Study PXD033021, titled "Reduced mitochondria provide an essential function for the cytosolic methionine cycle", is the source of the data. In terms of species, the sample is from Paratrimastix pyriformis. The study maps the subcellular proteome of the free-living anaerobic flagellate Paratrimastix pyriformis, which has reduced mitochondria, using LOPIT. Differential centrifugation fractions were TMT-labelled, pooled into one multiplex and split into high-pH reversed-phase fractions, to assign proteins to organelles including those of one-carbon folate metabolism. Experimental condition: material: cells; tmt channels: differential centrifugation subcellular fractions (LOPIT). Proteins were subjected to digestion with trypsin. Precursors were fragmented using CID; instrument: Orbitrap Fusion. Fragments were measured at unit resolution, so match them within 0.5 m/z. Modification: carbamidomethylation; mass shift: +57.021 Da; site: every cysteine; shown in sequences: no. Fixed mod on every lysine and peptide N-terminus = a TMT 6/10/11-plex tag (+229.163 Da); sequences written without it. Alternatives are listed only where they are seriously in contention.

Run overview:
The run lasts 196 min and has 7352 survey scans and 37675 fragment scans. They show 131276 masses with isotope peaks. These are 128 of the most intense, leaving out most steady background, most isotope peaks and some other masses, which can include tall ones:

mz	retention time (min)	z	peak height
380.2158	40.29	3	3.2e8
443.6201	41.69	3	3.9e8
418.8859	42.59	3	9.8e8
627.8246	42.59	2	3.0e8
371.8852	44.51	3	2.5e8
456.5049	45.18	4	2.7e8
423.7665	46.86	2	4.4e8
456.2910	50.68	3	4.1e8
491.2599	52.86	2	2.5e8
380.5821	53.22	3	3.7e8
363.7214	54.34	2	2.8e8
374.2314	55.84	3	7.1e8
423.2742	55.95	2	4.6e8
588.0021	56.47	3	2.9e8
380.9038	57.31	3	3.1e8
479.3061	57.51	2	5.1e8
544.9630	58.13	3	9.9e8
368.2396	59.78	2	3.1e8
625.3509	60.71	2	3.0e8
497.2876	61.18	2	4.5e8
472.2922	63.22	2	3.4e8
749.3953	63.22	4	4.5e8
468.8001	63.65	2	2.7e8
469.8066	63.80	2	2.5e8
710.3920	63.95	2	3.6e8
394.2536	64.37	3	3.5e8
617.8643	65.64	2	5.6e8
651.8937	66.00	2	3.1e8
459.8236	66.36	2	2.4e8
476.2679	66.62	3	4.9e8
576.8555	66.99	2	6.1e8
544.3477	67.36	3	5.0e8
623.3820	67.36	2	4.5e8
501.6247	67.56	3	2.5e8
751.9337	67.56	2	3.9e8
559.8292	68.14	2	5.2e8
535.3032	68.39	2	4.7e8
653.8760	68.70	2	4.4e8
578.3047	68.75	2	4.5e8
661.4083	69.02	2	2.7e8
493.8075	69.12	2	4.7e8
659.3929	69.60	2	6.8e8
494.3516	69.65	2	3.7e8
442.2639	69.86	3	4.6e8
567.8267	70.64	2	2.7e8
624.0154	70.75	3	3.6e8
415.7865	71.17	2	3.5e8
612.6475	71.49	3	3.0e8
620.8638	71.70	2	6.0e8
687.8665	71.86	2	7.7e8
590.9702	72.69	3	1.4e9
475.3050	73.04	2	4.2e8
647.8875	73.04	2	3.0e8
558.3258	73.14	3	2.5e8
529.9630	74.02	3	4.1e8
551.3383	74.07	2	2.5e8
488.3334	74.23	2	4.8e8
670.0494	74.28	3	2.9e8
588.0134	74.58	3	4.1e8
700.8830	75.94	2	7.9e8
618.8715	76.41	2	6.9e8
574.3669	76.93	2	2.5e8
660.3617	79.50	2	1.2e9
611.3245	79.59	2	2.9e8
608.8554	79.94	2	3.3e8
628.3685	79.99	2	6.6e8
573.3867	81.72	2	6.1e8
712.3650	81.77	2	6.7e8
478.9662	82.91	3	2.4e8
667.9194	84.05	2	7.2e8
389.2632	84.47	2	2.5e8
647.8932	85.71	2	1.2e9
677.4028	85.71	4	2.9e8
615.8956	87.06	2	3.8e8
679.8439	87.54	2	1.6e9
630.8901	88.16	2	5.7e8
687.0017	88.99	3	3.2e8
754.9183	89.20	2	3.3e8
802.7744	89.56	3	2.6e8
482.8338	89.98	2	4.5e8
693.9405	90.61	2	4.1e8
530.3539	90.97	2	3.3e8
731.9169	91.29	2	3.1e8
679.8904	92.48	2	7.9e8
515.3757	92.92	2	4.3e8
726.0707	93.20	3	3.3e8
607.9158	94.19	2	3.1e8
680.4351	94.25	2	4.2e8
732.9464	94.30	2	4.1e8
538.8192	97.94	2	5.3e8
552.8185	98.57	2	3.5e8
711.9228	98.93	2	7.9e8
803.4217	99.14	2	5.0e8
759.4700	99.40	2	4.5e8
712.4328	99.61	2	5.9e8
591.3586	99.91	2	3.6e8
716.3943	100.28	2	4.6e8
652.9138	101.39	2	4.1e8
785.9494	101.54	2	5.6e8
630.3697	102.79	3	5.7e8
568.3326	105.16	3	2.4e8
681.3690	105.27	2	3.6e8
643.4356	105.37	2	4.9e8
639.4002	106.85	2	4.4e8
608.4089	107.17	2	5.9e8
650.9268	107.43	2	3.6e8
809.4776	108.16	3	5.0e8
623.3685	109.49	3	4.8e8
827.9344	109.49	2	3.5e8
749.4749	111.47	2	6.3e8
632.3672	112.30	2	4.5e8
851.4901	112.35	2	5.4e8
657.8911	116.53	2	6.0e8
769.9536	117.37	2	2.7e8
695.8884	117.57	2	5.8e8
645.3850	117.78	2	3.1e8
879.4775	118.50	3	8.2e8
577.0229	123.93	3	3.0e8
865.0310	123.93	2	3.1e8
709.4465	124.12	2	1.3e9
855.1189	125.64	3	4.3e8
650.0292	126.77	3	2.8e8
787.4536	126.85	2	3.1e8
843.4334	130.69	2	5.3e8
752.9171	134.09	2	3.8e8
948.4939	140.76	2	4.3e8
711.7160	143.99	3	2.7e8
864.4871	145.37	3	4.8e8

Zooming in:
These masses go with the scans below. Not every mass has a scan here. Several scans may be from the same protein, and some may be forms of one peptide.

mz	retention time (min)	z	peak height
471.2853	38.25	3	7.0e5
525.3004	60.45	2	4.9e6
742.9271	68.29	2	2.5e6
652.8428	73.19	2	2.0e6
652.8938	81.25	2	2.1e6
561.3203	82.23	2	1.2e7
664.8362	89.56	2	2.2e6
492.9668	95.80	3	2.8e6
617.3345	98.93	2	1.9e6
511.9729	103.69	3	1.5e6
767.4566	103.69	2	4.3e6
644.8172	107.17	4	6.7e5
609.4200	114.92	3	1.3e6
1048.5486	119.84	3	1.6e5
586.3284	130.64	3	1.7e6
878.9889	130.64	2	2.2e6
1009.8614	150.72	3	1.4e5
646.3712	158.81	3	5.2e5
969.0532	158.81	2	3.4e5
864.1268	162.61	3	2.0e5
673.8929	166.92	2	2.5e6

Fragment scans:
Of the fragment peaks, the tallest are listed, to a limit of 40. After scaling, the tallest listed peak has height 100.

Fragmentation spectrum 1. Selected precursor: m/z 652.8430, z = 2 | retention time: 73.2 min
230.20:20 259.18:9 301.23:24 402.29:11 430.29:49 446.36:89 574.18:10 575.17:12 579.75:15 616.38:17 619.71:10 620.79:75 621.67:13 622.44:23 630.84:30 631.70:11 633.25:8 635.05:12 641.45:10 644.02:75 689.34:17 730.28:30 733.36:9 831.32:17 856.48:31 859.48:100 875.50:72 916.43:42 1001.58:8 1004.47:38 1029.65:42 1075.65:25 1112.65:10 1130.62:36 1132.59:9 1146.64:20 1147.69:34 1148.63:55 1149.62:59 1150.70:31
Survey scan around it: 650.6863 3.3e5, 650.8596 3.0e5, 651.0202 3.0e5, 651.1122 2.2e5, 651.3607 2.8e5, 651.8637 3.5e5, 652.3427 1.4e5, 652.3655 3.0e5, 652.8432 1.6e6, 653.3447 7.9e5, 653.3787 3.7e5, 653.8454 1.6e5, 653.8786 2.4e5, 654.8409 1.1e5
Proposed sequence: AEWNEGLTR
P(correct): 0.99
Identified fragments:
259.18: y2-NH3
301.23: b1
402.29: a2
430.29: b2
446.36: y4
616.38: b3
644.02: precursor-H2O²⁺
689.34: y6
730.28: b4
859.48: b5
875.50: y7
916.43: b6
1001.58: a7
1004.47: y8
1029.65: b7
1112.65: b8-H2O
1130.62: b8

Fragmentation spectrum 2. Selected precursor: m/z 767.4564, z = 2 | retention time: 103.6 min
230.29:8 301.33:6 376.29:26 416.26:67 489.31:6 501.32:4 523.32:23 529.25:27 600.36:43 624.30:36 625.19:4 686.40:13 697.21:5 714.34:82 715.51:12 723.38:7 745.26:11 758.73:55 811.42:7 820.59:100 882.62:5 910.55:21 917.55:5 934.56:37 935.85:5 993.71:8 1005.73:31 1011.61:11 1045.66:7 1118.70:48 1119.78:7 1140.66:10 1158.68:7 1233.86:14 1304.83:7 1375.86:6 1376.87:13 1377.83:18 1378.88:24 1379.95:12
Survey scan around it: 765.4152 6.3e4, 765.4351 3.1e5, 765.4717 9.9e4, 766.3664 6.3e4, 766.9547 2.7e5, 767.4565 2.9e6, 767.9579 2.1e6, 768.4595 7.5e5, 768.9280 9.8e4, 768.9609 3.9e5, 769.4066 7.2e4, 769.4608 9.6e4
Proposed sequence: ADLANPVTFK
P(correct): 0.99
Identified fragments:
301.33: b1
376.29: y1
416.26: b2
501.32: a3
523.32: y2
529.25: b3
600.36: b4
624.30: y3
625.19: y3+i
686.40: a5
714.34: b5
715.51: b5+i
723.38: y4
758.73: precursor-H2O²⁺
811.42: b6
820.59: y5
882.62: a7
910.55: b7
917.55: y6-NH3
934.56: y6
993.71: b8-H2O
1005.73: y7
1011.61: b8
1118.70: y8
1119.78: y8+i
1140.66: b9-H2O
1158.68: b9
1233.86: y9

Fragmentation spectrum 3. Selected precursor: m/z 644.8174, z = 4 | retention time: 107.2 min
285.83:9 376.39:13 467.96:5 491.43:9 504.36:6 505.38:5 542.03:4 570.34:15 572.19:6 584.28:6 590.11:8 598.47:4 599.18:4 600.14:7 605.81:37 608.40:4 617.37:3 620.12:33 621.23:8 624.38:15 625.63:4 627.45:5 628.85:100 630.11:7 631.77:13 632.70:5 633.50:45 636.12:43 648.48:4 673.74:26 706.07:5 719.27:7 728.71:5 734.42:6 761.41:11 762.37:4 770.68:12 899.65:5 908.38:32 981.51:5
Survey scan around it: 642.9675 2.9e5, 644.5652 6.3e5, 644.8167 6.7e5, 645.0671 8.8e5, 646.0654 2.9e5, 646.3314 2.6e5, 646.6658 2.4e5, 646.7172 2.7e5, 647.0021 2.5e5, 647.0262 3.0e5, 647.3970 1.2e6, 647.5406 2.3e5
Proposed sequence: no reliable match

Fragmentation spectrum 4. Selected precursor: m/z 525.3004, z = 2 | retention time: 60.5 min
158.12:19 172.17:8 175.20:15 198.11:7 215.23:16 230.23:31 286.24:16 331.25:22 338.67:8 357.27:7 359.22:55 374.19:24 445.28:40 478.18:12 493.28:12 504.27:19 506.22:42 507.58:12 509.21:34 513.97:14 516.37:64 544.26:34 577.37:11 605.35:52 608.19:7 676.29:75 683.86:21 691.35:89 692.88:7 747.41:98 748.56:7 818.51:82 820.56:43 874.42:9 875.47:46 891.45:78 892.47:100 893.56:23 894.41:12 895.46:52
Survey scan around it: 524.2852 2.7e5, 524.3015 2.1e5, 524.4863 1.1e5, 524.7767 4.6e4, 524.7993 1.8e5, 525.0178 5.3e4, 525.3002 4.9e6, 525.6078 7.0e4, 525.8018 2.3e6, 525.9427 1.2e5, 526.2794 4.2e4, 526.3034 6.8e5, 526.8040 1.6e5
Proposed sequence: EFVAAAGR
P(correct): 0.99
Identified fragments:
158.12: y1-NH3
175.20: y1
331.25: a1
357.27: y4-NH3
359.22: b1
374.19: y4
445.28: y5
478.18: a2
506.22: b2
516.37: precursor-H2O²⁺
544.26: y6
577.37: a3
605.35: b3
676.29: b4
691.35: y7
747.41: b5
748.56: b5+i
818.51: b6
875.47: b7

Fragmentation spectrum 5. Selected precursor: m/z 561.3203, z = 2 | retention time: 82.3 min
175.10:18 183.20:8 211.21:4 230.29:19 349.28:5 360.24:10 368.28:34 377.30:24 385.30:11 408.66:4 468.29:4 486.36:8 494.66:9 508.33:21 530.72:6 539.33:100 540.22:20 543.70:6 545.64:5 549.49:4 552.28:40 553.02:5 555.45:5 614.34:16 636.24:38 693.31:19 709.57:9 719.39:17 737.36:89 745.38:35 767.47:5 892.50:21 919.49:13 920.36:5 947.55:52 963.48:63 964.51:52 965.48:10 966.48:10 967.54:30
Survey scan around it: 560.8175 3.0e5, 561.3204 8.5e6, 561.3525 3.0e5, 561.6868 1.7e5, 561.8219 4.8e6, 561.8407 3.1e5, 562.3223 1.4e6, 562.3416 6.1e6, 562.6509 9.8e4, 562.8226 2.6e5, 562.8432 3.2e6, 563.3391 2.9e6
Proposed sequence: FMQTPIR
P(correct): 0.99
Identified fragments:
175.10: y1
349.28: a1
377.30: b1
385.30: y3
468.29: y4-H2O
486.36: y4
508.33: b2
552.28: precursor-H2O²⁺
614.34: y5
636.24: b3
719.39: b4-H2O
737.36: b4
745.38: y6
919.49: a6
947.55: b6

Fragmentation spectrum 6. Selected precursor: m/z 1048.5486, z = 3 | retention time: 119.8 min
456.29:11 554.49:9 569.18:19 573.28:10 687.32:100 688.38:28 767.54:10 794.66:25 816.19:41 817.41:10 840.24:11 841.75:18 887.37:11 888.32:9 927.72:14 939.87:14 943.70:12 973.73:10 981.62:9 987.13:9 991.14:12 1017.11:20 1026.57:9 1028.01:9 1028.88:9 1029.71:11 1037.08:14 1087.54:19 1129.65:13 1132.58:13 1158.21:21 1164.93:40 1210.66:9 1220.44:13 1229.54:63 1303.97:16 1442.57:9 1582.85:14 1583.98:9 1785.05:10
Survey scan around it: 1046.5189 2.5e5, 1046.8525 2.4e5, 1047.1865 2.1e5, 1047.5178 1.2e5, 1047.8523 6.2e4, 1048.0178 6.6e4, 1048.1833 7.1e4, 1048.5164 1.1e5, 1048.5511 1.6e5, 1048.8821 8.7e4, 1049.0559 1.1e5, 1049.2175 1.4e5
Proposed sequence: LLLPTPSVSATTTATTSGGAEAAEPGAESAR
P(correct): 0.90
Identified fragments:
456.29: b2
573.28: y6-NH3
687.32: y7
688.38: y7+i
767.54: b5
816.19: y8
887.37: y9
927.72: b17-H2O²⁺
1087.54: y11
1164.93: b23²⁺
1229.54: b24²⁺
1442.57: y16-H2O
1582.85: b14
1583.98: b14+i
1785.05: b16

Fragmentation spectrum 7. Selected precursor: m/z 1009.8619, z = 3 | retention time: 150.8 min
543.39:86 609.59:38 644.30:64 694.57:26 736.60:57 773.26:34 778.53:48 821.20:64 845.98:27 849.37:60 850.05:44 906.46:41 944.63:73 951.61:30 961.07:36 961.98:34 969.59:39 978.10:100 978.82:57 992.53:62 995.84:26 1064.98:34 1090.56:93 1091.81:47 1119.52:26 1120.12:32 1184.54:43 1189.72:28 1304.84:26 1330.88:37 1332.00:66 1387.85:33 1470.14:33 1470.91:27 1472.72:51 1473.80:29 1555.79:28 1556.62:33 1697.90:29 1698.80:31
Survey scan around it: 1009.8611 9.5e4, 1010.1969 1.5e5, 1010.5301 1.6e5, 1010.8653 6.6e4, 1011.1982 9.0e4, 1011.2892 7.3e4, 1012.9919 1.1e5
Proposed sequence: TLVPEM(ox)GPFLGPAPADVPFAQETELR
P(correct): 0.90
Identified fragments:
543.39: b3
694.57: b11²⁺
778.53: b13²⁺
821.20: y15²⁺
849.37: y16²⁺
906.46: y17²⁺
969.59: b17²⁺
1090.56: y9
1091.81: b19²⁺
1189.72: y10
1304.84: y11
1330.88: b10
1387.85: b11
1472.72: y13
1473.80: y13+i
1555.79: b13
1556.62: b13+i
1697.90: y16
1698.80: y16+i

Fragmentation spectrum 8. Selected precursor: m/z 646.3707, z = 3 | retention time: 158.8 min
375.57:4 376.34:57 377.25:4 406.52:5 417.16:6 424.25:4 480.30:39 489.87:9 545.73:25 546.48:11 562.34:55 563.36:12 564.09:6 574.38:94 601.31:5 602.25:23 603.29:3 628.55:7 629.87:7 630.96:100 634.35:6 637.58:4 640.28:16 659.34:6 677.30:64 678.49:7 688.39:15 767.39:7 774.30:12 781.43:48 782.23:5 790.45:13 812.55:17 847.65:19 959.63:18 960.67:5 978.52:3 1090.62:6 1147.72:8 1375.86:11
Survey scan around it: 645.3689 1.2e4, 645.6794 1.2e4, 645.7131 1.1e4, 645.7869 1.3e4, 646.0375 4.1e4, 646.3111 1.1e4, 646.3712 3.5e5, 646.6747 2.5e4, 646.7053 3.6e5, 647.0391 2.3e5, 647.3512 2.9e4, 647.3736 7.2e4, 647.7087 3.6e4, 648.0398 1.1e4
Proposed sequence: TSALPLFMGIDWK
P(correct): 0.99
Identified fragments:
376.34: y1
377.25: y1+i
424.25: y5²⁺
480.30: b7²⁺
489.87: y6²⁺
545.73: b8²⁺
562.34: y2
574.38: b9²⁺
602.25: b4
603.29: b4+i
630.96: b10²⁺
677.30: y3
678.49: y3+i
688.39: b11²⁺
781.43: b12²⁺
790.45: y4
812.55: b6
847.65: y5
959.63: b7
960.67: b7+i
978.52: y6
1090.62: b8
1147.72: b9
1375.86: b11

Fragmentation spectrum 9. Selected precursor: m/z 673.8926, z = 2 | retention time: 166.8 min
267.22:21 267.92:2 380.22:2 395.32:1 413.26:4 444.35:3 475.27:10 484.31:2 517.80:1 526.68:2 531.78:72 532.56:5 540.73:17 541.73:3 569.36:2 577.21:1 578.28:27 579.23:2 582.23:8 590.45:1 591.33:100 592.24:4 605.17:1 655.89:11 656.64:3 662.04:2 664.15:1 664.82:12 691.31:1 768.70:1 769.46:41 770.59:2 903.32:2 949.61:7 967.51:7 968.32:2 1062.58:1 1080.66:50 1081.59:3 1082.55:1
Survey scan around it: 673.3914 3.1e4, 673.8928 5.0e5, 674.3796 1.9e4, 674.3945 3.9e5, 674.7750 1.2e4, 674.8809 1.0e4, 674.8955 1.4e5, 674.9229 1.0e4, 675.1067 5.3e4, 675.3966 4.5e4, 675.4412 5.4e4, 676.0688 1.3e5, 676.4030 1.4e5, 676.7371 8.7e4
Proposed sequence: unassigned

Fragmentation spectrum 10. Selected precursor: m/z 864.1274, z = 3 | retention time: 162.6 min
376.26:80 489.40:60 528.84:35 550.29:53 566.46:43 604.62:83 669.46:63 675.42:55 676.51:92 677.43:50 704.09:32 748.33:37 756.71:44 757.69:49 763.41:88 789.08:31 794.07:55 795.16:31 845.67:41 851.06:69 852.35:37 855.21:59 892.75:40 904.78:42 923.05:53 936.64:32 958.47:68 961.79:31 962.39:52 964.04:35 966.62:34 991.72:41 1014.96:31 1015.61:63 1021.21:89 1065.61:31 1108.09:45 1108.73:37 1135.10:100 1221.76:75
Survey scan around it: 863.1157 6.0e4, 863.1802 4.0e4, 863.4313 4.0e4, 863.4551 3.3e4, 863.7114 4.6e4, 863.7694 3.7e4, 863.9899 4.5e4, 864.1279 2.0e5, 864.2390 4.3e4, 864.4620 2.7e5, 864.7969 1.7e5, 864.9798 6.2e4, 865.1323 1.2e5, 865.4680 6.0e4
Proposed sequence: IPGIVEGGCASVGVESTVVDLFR
P(correct): 0.90
Identified fragments:
550.29: y4
748.33: y6
763.41: b14²⁺
936.64: y8
1021.21: b19²⁺
1065.61: y9
1135.10: b21²⁺
1221.76: y11

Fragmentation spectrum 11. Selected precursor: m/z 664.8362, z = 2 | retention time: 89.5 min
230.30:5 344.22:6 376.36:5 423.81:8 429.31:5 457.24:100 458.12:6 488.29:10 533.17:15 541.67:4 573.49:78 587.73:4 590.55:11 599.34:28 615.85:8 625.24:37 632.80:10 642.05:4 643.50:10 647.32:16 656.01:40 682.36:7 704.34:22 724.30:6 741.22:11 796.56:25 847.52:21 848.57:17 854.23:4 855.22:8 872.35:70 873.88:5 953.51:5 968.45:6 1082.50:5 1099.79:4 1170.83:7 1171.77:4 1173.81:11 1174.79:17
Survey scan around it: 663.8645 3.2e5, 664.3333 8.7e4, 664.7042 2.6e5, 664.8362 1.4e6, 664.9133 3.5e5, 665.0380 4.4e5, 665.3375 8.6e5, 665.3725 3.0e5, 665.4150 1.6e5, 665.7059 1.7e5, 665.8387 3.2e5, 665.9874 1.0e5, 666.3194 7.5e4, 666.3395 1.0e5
Proposed sequence: NIPAGNN(deam)GNDL
P(correct): 0.90
Not ruled out: NIPAGNNGN(deam)DL (0.05)
Identified fragments, taking the likeliest candidate:
344.22: b1
429.31: a2
457.24: b2
458.12: b2+i
533.17: y5
625.24: b4
647.32: y6
656.01: precursor-H2O²⁺
682.36: b5
704.34: y7
796.56: b6
854.23: y9-H2O
855.22: y9-NH3
872.35: y9
1082.50: b9

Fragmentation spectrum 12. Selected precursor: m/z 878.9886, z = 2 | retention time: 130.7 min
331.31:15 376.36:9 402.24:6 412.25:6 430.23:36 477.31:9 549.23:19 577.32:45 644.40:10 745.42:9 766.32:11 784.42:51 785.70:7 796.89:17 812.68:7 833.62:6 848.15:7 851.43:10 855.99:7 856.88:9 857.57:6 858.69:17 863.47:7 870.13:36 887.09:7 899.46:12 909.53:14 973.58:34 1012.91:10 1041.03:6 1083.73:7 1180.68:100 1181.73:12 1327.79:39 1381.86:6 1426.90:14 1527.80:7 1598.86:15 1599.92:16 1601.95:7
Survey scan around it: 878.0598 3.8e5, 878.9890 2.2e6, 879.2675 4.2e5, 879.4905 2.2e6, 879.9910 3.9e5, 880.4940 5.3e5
Proposed sequence: TVFPALDCFTK
P(correct): 0.99
Identified fragments:
331.31: b1
376.36: y1
402.24: a2
412.25: b2-H2O
430.23: b2
477.31: y2
549.23: a3
577.32: b3
745.42: b5
766.32: y4-H2O
784.42: y4
858.69: b6
870.13: precursor-H2O²⁺
899.46: y5
973.58: b7
1083.73: y7
1180.68: y8
1181.73: y8+i
1327.79: y9
1381.86: b10
1426.90: y10

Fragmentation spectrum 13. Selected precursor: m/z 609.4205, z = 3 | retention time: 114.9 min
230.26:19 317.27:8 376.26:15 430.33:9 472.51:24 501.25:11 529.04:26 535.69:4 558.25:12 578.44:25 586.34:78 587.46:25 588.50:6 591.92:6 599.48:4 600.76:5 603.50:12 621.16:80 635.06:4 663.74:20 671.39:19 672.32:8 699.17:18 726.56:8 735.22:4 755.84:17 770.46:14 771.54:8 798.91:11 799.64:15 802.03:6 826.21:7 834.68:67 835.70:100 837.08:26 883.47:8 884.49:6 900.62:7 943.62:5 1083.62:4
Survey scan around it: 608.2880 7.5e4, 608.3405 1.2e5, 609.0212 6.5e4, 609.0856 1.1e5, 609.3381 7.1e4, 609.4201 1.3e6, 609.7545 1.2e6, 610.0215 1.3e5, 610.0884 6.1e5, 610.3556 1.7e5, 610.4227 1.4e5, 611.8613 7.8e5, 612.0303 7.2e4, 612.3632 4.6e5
Proposed sequence: SLAGIVLKPLK
P(correct): 0.99
Identified fragments:
317.27: b1
376.26: y1
430.33: b2
472.51: y4²⁺
501.25: b3
529.04: y5²⁺
558.25: b4
578.44: y6²⁺
586.34: y3
587.46: y3+i
603.50: precursor-H2O³⁺
621.16: b8²⁺
635.06: y7²⁺
663.74: y8²⁺
671.39: b5
672.32: b5+i
699.17: y9²⁺
755.84: y10²⁺
770.46: b6
771.54: b6+i
883.47: b7
884.49: b7+i
943.62: y4

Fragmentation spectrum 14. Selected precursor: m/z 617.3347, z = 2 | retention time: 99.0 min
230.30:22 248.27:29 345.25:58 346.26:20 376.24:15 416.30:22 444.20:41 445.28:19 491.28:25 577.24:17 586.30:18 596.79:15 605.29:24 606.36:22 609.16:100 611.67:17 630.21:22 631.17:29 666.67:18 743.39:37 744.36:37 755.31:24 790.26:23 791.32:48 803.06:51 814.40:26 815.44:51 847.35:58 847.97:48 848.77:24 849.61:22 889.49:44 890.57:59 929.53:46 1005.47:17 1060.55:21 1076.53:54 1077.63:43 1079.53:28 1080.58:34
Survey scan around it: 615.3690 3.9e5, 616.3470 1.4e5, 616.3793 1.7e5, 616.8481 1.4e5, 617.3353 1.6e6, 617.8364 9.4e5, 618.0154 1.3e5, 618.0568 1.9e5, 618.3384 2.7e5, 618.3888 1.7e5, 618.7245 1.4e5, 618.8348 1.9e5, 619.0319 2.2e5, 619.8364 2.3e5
Proposed sequence: DVWLANMR
P(correct): 0.99
Identified fragments:
345.25: b1
416.30: a2
444.20: b2
491.28: y4
609.16: precursor-NH3²⁺
630.21: b3
743.39: b4
790.26: y6
814.40: b5
889.49: y7

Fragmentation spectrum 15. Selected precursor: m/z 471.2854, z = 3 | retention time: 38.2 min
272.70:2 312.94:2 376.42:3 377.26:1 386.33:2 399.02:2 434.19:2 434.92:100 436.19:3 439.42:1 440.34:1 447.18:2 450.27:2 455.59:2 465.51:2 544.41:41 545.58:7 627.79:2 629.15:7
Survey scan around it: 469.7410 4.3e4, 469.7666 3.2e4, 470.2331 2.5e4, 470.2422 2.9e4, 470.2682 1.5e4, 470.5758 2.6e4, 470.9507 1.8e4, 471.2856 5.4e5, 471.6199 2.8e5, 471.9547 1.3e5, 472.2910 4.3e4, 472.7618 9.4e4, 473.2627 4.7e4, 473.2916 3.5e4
Proposed sequence: RAPQADPAK
P(correct): 0.99
Identified fragments:
376.42: y1
386.33: b1
434.92: b6²⁺
465.51: precursor-H2O³⁺
544.41: y3
545.58: y3+i

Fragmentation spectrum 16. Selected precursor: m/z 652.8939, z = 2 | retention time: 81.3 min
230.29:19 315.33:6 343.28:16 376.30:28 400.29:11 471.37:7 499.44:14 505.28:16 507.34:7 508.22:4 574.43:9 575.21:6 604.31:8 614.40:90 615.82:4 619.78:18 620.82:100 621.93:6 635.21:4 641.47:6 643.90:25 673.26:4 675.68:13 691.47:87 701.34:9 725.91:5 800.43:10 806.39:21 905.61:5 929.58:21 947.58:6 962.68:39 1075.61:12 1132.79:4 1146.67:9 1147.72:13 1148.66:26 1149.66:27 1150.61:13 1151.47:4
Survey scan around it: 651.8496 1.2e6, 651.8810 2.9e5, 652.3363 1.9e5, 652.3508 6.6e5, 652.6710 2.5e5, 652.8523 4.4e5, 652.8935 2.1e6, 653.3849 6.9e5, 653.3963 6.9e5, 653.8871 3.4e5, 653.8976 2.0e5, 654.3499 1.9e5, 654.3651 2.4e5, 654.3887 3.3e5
Proposed sequence: LGVDSVEK
P(correct): 0.99
Identified fragments:
315.33: a1
343.28: b1
376.30: y1
400.29: b2
471.37: a3
499.44: b3
505.28: y2
604.31: y3
614.40: b4
643.90: precursor-H2O²⁺
691.47: y4
701.34: b5
800.43: b6
806.39: y5
905.61: y6
929.58: b7
962.68: y7

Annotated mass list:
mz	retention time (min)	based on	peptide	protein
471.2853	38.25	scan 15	RAPQADPAK	Defective in cullin neddylation protein (A0ABQ8UFR0)
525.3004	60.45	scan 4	EFVAAAGR	Uncharacterized protein (A0ABQ8UVY1)
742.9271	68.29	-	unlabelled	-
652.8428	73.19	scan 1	AEWNEGLTR	Defective in cullin neddylation protein (A0ABQ8UFR0)
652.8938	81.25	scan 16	LGVDSVEK	Defective in cullin neddylation protein (A0ABQ8UFR0)
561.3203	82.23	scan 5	FMQTPIR	Uncharacterized protein (A0ABQ8UVY1)
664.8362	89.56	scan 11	NIPAGNN(deam)GNDL (site uncertain)	Uncharacterized protein (A0ABQ8UVY1)
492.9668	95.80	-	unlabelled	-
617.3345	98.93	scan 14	DVWLANMR	Uncharacterized protein (A0ABQ8UJH8)
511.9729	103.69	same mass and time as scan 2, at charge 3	ADLANPVTFK	Defective in cullin neddylation protein (A0ABQ8UFR0)
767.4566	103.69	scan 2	ADLANPVTFK	Defective in cullin neddylation protein (A0ABQ8UFR0)
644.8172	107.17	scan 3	unlabelled	-
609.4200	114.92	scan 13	SLAGIVLKPLK	Uncharacterized protein (A0ABQ8UVY1)
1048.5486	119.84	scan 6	LLLPTPSVSATTTATTSGGAEAAEPGAESAR	SWI/SNF chromatin-remodeling complex subunit snf22 (A0ABQ8UT29)
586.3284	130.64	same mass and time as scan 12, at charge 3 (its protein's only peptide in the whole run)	TVFPALDCFTK	SDR family oxidoreductase (A0ABQ8UHW3) (rests on one peptide)
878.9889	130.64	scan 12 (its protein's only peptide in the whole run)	TVFPALDCFTK	SDR family oxidoreductase (A0ABQ8UHW3) (rests on one peptide)
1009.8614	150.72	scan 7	TLVPEM(ox)GPFLGPAPADVPFAQETELR	Uncharacterized protein (A0ABQ8UJH8)
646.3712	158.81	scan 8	TSALPLFMGIDWK	Uncharacterized protein (A0ABQ8UJH8)
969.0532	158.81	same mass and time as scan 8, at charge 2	TSALPLFMGIDWK	Uncharacterized protein (A0ABQ8UJH8)
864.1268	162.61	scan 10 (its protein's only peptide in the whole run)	IPGIVEGGCASVGVESTVVDLFR	Threonylcarbamoyl-AMP synthase (A0ABQ8UN34) (rests on one peptide)
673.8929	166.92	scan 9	unlabelled	-

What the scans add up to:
- Scans 1, 2, 15 and 16: 4 peptides of Defective in cullin neddylation protein (PAPYR_8593, A0ABQ8UFR0). These scans cover residues 53-61, 116-132 and 142-151 of its 257 residues.
- Scans 4, 5, 11 and 13: 4 peptides of Uncharacterized protein (PAPYR_289, A0ABQ8UVY1). These scans cover residues 147-157, 168-174, 764-771 and 786-796 of its 796 residues.
- Scans 7, 8 and 14: 3 peptides of Uncharacterized protein (PAPYR_4673, A0ABQ8UJH8). These scans cover residues 289-301 and 550-583 of its 788 residues.